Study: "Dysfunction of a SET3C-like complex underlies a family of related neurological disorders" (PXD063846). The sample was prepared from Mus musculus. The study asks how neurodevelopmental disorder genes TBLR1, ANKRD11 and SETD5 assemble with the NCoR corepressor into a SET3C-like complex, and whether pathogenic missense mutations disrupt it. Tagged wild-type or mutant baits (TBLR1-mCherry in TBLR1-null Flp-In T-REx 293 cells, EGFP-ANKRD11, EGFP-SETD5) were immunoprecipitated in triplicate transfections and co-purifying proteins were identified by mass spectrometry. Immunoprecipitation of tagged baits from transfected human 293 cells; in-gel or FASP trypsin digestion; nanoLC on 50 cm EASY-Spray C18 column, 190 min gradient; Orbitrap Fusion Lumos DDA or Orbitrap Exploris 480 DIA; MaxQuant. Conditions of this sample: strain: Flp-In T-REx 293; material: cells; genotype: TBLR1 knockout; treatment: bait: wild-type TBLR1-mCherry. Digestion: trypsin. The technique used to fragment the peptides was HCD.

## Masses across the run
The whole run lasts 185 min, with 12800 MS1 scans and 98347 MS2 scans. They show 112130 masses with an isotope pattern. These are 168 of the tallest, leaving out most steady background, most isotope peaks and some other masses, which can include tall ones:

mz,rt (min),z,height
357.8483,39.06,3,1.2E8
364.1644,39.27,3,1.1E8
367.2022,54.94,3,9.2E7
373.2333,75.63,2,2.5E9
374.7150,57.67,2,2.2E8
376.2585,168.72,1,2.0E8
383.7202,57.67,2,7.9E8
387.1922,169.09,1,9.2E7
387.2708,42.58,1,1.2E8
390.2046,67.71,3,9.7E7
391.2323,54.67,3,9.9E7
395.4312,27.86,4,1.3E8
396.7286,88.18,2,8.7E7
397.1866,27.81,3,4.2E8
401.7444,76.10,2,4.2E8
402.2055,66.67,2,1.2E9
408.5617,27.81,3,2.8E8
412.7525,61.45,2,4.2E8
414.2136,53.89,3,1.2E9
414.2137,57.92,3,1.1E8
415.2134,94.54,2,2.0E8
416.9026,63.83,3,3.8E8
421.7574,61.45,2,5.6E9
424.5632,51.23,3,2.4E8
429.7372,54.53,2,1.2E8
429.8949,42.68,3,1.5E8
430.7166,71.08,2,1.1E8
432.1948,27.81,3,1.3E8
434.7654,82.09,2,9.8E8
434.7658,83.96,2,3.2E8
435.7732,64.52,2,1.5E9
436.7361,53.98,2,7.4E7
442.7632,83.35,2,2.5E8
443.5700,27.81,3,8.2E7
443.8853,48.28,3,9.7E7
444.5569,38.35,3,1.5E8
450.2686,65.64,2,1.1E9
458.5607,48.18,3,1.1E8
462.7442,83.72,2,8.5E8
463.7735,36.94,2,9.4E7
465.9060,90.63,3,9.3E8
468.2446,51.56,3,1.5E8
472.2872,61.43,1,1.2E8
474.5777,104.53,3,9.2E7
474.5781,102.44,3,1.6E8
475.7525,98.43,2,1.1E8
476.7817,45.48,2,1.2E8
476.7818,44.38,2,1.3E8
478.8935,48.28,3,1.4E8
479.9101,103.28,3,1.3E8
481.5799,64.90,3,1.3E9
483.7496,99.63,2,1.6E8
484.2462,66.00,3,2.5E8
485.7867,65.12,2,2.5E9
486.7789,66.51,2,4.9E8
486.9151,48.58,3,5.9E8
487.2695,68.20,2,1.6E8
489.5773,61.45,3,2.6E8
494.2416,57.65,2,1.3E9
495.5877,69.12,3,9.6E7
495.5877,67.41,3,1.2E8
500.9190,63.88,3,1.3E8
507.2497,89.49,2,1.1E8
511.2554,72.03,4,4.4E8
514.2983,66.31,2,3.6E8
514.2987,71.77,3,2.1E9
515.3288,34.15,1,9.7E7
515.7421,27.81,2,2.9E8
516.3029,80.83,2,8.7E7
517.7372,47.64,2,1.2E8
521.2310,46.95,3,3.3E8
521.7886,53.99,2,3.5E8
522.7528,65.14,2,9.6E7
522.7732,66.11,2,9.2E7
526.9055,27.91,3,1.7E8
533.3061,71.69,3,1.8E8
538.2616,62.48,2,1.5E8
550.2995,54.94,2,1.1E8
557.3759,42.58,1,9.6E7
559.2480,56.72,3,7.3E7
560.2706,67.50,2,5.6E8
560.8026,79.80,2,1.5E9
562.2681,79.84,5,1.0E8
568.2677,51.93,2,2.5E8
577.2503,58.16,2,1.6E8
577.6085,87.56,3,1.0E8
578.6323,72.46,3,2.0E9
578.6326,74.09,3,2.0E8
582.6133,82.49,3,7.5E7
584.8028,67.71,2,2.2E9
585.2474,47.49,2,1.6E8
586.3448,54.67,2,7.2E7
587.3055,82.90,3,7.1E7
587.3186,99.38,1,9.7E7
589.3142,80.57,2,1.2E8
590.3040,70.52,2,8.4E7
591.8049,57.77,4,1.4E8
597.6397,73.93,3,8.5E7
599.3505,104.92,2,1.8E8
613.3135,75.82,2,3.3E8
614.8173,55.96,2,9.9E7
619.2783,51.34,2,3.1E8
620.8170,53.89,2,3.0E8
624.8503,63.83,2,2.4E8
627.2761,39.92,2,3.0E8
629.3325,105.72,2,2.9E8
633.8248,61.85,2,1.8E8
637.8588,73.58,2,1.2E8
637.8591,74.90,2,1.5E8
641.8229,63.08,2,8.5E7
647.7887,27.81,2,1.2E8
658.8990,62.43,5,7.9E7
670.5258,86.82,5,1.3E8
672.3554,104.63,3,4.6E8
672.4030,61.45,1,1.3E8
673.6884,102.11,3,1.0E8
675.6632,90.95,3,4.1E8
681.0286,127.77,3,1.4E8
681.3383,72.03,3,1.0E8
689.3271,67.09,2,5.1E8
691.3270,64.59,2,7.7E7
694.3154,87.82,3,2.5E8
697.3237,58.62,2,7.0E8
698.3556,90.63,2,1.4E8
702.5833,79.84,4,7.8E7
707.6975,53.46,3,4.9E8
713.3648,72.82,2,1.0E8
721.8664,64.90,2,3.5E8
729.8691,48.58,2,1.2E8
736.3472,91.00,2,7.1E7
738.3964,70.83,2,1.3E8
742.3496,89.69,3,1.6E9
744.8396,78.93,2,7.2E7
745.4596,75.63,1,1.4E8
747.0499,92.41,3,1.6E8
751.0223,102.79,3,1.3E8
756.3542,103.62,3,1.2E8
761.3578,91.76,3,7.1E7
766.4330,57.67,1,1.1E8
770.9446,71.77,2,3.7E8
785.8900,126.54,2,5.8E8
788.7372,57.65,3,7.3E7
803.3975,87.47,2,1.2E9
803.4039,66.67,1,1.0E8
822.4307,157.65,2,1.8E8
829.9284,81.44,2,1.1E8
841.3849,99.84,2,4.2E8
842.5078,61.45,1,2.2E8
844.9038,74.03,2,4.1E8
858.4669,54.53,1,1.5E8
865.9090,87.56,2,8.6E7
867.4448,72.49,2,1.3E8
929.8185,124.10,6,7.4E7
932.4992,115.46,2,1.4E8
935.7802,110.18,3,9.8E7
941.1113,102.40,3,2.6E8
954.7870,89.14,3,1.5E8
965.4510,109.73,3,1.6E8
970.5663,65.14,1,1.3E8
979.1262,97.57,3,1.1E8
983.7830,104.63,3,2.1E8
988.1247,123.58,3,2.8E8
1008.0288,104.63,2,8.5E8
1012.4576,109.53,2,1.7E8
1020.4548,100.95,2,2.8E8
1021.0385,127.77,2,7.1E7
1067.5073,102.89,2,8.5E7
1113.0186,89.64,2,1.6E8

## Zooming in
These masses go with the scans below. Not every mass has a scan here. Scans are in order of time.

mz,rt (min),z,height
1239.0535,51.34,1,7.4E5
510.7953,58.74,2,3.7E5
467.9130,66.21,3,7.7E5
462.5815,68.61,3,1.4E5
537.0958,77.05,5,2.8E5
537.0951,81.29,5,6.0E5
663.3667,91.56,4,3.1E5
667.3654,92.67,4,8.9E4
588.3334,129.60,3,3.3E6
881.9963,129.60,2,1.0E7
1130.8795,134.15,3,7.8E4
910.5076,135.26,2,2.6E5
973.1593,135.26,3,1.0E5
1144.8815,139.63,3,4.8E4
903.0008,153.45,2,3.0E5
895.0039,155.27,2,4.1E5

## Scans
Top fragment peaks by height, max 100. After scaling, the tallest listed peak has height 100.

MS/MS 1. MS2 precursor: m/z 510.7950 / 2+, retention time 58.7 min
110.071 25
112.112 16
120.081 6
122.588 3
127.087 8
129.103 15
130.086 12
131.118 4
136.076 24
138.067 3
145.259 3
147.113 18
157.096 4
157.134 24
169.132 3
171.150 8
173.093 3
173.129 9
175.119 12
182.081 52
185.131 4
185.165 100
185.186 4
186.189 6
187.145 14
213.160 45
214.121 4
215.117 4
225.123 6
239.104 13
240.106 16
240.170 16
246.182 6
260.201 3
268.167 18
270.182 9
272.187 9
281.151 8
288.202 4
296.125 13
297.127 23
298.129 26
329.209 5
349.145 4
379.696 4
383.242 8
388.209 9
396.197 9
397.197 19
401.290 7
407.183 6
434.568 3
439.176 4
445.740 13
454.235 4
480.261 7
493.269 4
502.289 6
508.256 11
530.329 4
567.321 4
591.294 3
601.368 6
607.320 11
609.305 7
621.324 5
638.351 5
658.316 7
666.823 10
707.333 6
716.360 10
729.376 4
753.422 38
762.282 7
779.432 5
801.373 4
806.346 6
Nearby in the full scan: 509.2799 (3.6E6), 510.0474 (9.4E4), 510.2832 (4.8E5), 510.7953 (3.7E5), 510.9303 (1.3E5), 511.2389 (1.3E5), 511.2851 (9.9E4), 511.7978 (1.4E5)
Likeliest peptide: (+26.02)-LQGEIAHVK [strong]
Fragment matches:
110.071  imm H
112.112  a1
129.103  y1-H2O
130.086  y1-NH3
147.113  y1
240.170  a2
246.182  y2
268.167  b2
379.696  b7-NH3++
383.242  y3
388.209  b7++
454.235  b4
502.289  precursor-NH3++
567.321  b5
621.324  b6-NH3
638.351  b6
753.422  y7

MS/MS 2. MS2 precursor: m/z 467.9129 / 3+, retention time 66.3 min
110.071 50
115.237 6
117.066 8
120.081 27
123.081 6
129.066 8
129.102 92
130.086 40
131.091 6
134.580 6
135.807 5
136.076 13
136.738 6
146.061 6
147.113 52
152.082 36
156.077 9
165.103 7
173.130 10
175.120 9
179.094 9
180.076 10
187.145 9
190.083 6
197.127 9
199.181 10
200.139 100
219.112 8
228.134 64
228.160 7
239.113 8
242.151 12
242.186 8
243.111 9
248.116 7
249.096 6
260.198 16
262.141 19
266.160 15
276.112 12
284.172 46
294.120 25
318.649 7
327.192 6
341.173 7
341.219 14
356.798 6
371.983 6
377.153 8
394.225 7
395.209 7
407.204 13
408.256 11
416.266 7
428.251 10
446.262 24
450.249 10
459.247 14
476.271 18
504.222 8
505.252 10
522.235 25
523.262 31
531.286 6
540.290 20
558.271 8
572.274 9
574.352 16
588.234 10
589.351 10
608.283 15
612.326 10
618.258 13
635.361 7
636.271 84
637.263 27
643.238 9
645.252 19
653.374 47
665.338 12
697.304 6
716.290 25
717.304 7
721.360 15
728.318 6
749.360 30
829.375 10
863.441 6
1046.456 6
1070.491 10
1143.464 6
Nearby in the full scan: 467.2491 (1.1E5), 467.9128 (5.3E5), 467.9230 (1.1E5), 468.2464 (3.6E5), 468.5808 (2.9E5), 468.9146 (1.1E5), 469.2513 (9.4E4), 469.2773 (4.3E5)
Likeliest peptide: (+42.01)-HNLDNLLQQHK [strong]
Fragment matches:
110.071  imm H
129.102  y1-H2O
130.086  y1-NH3
131.091  y1-NH3 isotope
147.113  y1
152.082  a1
180.076  b1
266.160  y2-H2O
276.112  b2-H2O
284.172  y2
294.120  b2
327.192  y5++
341.219  int. NLL
395.209  y3-NH3
407.204  b3
504.222  b4-H2O
522.235  b4
523.262  y4-NH3
540.290  y4
608.283  a5
636.271  b5
653.374  y5
721.360  a6
749.360  b6

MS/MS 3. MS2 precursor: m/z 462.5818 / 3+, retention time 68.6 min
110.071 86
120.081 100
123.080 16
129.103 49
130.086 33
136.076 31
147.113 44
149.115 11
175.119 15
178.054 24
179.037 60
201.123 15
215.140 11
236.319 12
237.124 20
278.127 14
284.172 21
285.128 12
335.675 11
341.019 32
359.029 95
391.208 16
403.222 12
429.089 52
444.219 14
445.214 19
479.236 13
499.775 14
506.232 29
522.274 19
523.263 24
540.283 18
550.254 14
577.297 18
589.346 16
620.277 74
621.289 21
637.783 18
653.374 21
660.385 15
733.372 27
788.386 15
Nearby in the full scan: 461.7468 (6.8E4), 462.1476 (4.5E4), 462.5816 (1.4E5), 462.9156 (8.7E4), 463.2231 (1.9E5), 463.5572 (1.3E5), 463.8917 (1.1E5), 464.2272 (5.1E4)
Relative to scan 2, the neutral mass is about 15.99 Da lighter. Shared peaks include scan 2's y1, y2, y4 and y5. Moved by the same mass: scan 2's b2 to 278.127, b3 to 391.208, b4 to 506.232, b5 to 620.277, b6 to 733.372.
Likeliest peptide: (+26.02)-HNLDNLLQQHK [strong]
Fragment matches:
110.071  imm H
129.103  y1-H2O
130.086  y1-NH3
147.113  y1
278.127  b2
284.172  y2
391.208  b3
479.236  b8-NH3++
506.232  b4
523.263  y4-NH3
540.283  y4
620.277  b5
653.374  y5
733.372  b6

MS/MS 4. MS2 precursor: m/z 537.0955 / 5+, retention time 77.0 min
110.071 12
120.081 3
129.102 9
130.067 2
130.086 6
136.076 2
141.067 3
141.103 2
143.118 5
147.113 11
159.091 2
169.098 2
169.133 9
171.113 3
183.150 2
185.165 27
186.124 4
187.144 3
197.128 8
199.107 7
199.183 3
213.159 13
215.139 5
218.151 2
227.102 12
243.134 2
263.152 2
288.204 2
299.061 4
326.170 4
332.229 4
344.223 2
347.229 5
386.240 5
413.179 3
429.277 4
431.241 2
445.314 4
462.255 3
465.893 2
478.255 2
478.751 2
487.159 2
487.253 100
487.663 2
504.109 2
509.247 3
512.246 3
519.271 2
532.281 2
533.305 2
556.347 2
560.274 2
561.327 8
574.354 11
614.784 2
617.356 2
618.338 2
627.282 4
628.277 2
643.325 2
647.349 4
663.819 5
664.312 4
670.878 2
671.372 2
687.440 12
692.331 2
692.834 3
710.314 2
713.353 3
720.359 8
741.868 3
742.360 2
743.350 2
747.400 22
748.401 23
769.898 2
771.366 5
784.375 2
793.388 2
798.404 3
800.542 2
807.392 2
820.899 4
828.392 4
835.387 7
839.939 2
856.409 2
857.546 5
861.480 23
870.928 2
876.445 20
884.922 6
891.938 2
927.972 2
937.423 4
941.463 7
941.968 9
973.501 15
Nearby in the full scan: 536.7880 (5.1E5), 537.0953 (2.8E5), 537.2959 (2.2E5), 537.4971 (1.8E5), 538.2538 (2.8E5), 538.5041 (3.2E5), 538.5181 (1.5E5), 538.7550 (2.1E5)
Likeliest peptide: IVSRPEELREDDVGTGAGLLEIK(+57.02)K [weak]
Fragment matches:
129.102  y1-H2O
130.086  y1-NH3
147.113  y1
185.165  a2
213.159  b2
332.229  y2
344.223  y5++
429.277  y7++
445.314  y3
512.246  int. RPEE
556.347  y4-H2O
574.354  y4
670.878  y13-NH3++
687.440  y5
720.359  b12++
769.898  b13++
798.404  b14++
857.546  y7
941.463  b18++
941.968  b18++ isotope

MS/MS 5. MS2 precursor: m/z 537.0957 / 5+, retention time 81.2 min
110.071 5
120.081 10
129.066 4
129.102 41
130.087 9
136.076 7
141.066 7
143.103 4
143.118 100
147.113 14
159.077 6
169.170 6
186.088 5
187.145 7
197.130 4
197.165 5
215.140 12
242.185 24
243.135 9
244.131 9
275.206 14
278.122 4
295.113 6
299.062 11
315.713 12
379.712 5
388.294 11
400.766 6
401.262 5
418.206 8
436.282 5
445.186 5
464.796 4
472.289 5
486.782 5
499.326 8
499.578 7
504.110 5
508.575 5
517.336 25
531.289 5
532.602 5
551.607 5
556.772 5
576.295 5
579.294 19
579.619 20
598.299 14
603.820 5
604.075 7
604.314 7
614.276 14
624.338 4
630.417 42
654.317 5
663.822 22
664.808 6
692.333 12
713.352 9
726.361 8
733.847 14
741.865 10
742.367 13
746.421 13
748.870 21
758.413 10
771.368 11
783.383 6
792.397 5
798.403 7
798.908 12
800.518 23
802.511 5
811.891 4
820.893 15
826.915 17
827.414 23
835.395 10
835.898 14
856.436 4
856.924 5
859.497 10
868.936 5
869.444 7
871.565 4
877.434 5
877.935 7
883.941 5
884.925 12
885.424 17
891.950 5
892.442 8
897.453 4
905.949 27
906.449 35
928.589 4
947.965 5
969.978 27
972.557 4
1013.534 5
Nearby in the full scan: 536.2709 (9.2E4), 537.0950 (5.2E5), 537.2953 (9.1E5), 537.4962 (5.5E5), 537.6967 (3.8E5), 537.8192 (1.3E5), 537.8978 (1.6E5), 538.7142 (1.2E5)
Likeliest peptide: (+57.02)-IVSRPEELREDDVGTGAGLLEIKK [moderate]
Fragment matches:
129.066  int. GA
129.102  y1-H2O
130.087  y1-NH3
141.066  int. GT-H2O
143.118  a1
147.113  y1
159.077  int. GT
186.088  int. GAG
215.140  int. EL-CO
242.185  a2
243.135  int. EL
275.206  y2
315.713  y5++
388.294  y3
400.766  y7++
436.282  y8++
464.796  y9++
499.326  y4-H2O
499.578  b12+++
517.336  y4
532.602  b13+++
551.607  b14+++
604.314  b16+++
630.417  y5
748.870  b12++
798.403  b13++
798.908  b13++ isotope
800.518  y7
826.915  b14++
827.414  b14++ isotope
868.936  b15-NH3++
869.444  b15-NH3++ isotope
871.565  y8
877.434  b15++
877.935  b15++ isotope
897.453  b16-NH3++
905.949  b16++
906.449  b16++ isotope
928.589  y9
969.978  b18++

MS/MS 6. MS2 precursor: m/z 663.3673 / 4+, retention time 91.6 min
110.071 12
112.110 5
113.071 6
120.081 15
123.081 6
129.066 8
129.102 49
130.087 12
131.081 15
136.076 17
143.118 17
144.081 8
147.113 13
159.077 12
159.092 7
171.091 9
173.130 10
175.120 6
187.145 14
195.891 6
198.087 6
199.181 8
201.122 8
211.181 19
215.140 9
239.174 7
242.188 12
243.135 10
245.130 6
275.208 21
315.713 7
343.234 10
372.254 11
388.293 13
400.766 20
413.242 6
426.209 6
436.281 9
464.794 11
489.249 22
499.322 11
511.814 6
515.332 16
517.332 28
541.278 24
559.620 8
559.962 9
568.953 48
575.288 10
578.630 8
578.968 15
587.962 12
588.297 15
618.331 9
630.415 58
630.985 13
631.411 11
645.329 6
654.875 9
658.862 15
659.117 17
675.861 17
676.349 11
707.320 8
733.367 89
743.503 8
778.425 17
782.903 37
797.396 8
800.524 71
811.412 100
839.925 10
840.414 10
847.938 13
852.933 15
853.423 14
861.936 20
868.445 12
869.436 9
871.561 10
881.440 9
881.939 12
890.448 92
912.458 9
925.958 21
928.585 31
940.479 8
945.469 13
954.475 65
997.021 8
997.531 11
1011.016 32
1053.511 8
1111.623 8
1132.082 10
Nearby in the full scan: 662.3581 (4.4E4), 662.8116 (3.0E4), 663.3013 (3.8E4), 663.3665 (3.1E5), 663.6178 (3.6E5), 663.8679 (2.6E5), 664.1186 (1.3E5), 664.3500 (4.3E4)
Likeliest peptide: (+26.02)-IVSRPEELREDDVGTGAGLLEIKK [moderate]
Fragment matches:
112.110  a1
129.066  int. GA
129.102  y1-H2O
130.087  y1-NH3
131.081  int. GT-CO
147.113  y1
159.077  int. GT
211.181  a2
215.140  int. EL-CO
239.174  b2
242.188  int. IK
243.135  int. EL
275.208  y2
315.713  y5++
372.254  y6++
388.293  y3
400.766  y7++
413.242  int. GLLE
436.281  y8++
464.794  y9++
489.249  b12+++
499.322  y4-H2O
517.332  y4
541.278  b14+++
630.415  y5
658.862  precursor-H2O++++
659.117  precursor-H2O++++ isotope
675.861  b11++
733.367  b12++
743.503  y6
782.903  b13++
800.524  y7
811.412  b14++
852.933  b15-H2O++
853.423  b15-NH3++
861.936  b15++
871.561  y8
881.440  b16-H2O++
881.939  b16-NH3++
890.448  b16++
925.958  b17++
928.585  y9
945.469  b18-H2O++
954.475  b18++
1011.016  b19++
1132.082  b21++

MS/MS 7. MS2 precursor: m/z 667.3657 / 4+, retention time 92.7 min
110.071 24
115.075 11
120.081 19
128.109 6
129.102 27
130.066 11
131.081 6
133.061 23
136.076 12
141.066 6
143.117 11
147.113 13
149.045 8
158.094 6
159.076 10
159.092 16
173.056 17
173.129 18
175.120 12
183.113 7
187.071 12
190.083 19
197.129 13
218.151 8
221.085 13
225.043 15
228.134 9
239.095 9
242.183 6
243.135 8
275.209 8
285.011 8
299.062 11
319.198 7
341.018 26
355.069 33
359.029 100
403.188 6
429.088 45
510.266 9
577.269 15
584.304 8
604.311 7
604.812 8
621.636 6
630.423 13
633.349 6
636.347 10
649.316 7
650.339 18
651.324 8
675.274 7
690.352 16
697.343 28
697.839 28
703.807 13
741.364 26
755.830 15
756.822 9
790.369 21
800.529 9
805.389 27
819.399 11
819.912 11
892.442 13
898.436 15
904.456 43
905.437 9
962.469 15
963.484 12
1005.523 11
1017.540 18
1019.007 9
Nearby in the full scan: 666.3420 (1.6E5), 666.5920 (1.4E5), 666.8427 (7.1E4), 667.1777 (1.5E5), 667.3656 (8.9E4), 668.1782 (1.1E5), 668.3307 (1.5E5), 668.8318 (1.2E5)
Likeliest peptide: (+42.01)-IVSRPEELREDDVGTGAGLLEIKK [very weak]
Fragment matches:
128.109  a1
129.102  y1-H2O
147.113  y1
275.209  y2
630.423  y5
741.364  b12++
800.529  y7
819.399  b14++
898.436  b16++
962.469  b18++
1019.007  b19++

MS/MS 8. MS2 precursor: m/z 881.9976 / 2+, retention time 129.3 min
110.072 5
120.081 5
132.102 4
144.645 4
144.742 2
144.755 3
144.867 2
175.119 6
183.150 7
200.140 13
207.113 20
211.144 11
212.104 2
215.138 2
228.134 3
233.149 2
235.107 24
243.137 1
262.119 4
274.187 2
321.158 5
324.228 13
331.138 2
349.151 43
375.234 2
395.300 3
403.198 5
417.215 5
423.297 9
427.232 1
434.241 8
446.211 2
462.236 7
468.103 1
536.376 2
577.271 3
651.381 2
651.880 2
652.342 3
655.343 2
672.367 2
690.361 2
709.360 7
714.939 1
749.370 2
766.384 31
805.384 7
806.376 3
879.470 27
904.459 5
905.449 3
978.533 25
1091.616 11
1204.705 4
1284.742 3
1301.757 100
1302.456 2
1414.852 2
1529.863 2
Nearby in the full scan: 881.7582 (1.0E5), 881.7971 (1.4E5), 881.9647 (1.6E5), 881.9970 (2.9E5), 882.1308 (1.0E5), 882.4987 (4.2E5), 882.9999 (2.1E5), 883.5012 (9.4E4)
Likeliest peptide: SFNIPLLVLGGGGYTVR [very strong]
Fragment matches:
120.081  imm F
175.119  y1
183.150  int. IP-CO
200.140  int. NI-CO
207.113  a2
211.144  int. IP
228.134  int. NI
235.107  b2
262.119  int. FN
274.187  y2
321.158  a3
324.228  int. IPL
331.138  b3-H2O
349.151  b3
375.234  y3
423.297  int. PLLV
434.241  a4
462.236  b4
536.376  int. PLLVL
651.381  y13++
651.880  y13++ isotope
652.342  y6
655.343  b6-NH3
672.367  b6
709.360  y7
766.384  y8
879.470  y9
978.533  y10
1091.616  y11
1204.705  y12
1284.742  y13-NH3
1301.757  y13
1414.852  y14

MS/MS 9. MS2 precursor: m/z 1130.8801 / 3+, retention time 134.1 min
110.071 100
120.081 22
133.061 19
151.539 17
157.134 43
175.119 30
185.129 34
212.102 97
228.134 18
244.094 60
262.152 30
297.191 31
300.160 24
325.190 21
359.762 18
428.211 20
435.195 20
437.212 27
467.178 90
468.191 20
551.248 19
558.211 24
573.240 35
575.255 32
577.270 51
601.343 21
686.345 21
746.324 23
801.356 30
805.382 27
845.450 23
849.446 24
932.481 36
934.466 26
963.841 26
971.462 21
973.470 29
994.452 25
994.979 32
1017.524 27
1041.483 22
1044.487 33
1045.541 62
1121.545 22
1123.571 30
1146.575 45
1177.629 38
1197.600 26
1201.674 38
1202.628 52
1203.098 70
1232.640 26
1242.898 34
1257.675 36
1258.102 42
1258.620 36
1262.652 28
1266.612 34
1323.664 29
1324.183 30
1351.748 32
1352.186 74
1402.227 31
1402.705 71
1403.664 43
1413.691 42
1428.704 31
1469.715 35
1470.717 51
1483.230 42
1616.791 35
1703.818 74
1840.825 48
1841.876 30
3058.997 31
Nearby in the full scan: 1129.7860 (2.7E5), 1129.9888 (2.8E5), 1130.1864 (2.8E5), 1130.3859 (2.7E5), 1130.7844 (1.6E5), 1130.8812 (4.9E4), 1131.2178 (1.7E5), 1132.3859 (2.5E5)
Likeliest peptide: LADQC(+57.02)TGLQGFLVFHSFGGGTGSGFTSLLMER [strong]
Fragment matches:
110.071  imm H
120.081  imm F
157.134  a2
175.119  y1
185.129  b2
300.160  b3
428.211  b4
435.195  y3
746.324  b7
849.446  y7
994.452  y19++
1044.487  b10
1197.600  y11
1258.102  y24-NH3++
1266.612  y24++
1413.691  b28-NH3++
1469.715  y15
1470.717  y15 isotope
1616.791  y16
1703.818  y17

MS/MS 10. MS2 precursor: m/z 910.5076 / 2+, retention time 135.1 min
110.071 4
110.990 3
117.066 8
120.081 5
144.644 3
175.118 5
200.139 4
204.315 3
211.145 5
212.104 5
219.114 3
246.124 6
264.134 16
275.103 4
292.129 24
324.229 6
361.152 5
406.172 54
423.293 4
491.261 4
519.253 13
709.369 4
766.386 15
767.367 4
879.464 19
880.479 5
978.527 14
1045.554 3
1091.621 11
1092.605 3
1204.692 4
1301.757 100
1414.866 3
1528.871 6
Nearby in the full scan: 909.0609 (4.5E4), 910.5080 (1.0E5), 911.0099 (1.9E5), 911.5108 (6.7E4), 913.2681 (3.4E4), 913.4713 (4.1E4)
Against scan 8, the neutral mass is about 57.02 Da heavier. Recurring here: that scan's y7, y8, y9, y10, y11, y12, y13 and y14. Moved by the same mass: that scan's b2 to 292.129, b3 to 406.172, b4 to 519.253.
Likeliest peptide: (+57.02)-SFNIPLLVLGGGGYTVR [moderate]
Fragment matches:
117.066  a1
120.081  imm F
175.118  y1
211.145  int. IP
264.134  a2
292.129  b2
324.229  int. IPL
406.172  b3
423.293  int. PLLV
491.261  a4
519.253  b4
709.369  y7
766.386  y8
879.464  y9
978.527  y10
1091.621  y11
1204.692  y12
1301.757  y13
1414.866  y14
1528.871  y15

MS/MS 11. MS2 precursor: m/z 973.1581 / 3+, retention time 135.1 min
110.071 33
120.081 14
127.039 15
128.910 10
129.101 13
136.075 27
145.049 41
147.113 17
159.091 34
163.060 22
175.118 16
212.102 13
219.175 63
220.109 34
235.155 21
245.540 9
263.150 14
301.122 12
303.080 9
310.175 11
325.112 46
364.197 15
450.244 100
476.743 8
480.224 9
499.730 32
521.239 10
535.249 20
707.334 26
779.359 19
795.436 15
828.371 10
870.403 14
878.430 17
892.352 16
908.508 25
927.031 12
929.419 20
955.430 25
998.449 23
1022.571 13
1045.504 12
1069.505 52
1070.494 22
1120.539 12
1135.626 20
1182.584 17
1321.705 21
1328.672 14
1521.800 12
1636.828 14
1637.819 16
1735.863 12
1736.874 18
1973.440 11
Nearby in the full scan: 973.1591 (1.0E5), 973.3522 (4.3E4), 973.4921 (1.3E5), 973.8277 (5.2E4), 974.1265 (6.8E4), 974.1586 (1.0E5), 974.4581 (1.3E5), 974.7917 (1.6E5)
Likeliest peptide: (+26.02)-VHTVEDYQAIVDAEWNILYDKLEK [moderate]
Fragment matches:
110.071  imm H
129.101  y1-H2O
136.075  imm Y
147.113  y1
159.091  imm W
235.155  a2
263.150  b2
364.197  b3
499.730  b8++
535.249  b9++
707.334  b6
795.436  y6
870.403  b7
908.508  y7
998.449  b8
1069.505  b9
1135.626  y9
1182.584  b10
1321.705  y10
1521.800  y12
1636.828  y13
1637.819  y13 isotope
1735.863  y14
1736.874  y14 isotope

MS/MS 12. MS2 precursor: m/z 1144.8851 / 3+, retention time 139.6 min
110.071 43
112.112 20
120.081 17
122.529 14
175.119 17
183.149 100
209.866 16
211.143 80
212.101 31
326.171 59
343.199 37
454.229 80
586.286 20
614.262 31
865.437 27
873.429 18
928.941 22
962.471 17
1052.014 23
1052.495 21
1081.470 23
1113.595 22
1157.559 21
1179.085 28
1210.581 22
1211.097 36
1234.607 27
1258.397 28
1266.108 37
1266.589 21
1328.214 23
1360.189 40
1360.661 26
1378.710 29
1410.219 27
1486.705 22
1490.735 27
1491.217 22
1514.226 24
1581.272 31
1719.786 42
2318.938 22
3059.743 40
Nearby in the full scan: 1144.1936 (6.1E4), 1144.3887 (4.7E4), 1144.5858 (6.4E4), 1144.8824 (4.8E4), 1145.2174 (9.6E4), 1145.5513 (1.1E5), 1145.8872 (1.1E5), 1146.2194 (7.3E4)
Likeliest peptide: (+26.02)-LADQC(+57.02)TGLQGFLVFHSFGGGTGSGFTSLLM(+15.99)ER [weak]
Fragment matches:
110.071  imm H
112.112  a1
120.081  imm F
175.119  y1
183.149  a2
211.143  b2
326.171  b3
454.229  b4
614.262  b5
865.437  y7
928.941  y18++
1052.014  y20++
1052.495  b10-H2O
1210.581  y23++
1266.108  y24-NH3++
1410.219  y27++
1719.786  y17

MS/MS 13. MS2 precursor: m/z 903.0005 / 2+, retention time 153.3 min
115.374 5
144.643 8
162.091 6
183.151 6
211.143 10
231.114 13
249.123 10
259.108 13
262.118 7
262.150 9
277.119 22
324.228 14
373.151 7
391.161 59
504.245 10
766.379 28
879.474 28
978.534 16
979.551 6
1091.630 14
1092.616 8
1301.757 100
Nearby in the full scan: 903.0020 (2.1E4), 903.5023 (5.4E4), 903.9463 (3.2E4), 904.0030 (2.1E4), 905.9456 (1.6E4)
Likeliest peptide: (+42.01)-SFNIPLLVLGGGGYTVR [very weak]
Fragment matches:
183.151  int. IP-CO
211.143  int. IP
249.123  a2
259.108  b2-H2O
262.118  int. FN
277.119  b2
324.228  int. IPL
373.151  b3-H2O
391.161  b3
504.245  b4
766.379  y8
879.474  y9
978.534  y10
1091.630  y11
1301.757  y13

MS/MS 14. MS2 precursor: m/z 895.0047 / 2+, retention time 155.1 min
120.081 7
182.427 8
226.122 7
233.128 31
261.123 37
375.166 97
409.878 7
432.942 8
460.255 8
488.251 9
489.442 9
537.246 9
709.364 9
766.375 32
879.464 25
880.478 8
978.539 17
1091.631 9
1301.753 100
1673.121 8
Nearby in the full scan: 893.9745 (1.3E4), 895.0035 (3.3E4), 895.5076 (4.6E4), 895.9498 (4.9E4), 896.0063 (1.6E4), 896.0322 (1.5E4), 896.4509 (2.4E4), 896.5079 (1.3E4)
Against scan 8, this peptide measures about 26.01 Da heavier. Recurring here: scan 8's y7, y8, y9, y10, y11 and y13. Moved by the same mass: that scan's b2 to 261.123, b3 to 375.166, b4 to 488.251.
Likeliest peptide: (+26.02)-SFNIPLLVLGGGGYTVR [moderate]
Fragment matches:
120.081  imm F
233.128  a2
261.123  b2
375.166  b3
460.255  a4
488.251  b4
709.364  y7
766.375  y8
879.464  y9
978.539  y10
1091.631  y11
1301.753  y13

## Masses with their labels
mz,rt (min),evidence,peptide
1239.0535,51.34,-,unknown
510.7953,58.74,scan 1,(+26.02)-LQGEIAHVK
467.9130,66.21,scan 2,(+42.01)-HNLDNLLQQHK
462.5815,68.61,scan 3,(+26.02)-HNLDNLLQQHK
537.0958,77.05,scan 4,IVSRPEELREDDVGTGAGLLEIK(+57.02)K (only a guess)
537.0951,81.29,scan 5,(+57.02)-IVSRPEELREDDVGTGAGLLEIKK (uncertain)
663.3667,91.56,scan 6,(+26.02)-IVSRPEELREDDVGTGAGLLEIKK (uncertain)
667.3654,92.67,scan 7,(+42.01)-IVSRPEELREDDVGTGAGLLEIKK (only a guess)
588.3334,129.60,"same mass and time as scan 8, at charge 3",SFNIPLLVLGGGGYTVR
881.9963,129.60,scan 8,SFNIPLLVLGGGGYTVR
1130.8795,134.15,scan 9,LADQC(+57.02)TGLQGFLVFHSFGGGTGSGFTSLLMER
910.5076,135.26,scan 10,(+57.02)-SFNIPLLVLGGGGYTVR (uncertain)
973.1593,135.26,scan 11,(+26.02)-VHTVEDYQAIVDAEWNILYDKLEK (uncertain)
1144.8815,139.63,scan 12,(+26.02)-LADQC(+57.02)TGLQGFLVFHSFGGGTGSGFTSLLM(+15.99)ER (only a guess)
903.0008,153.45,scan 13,(+42.01)-SFNIPLLVLGGGGYTVR (only a guess)
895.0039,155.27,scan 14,(+26.02)-SFNIPLLVLGGGGYTVR (uncertain)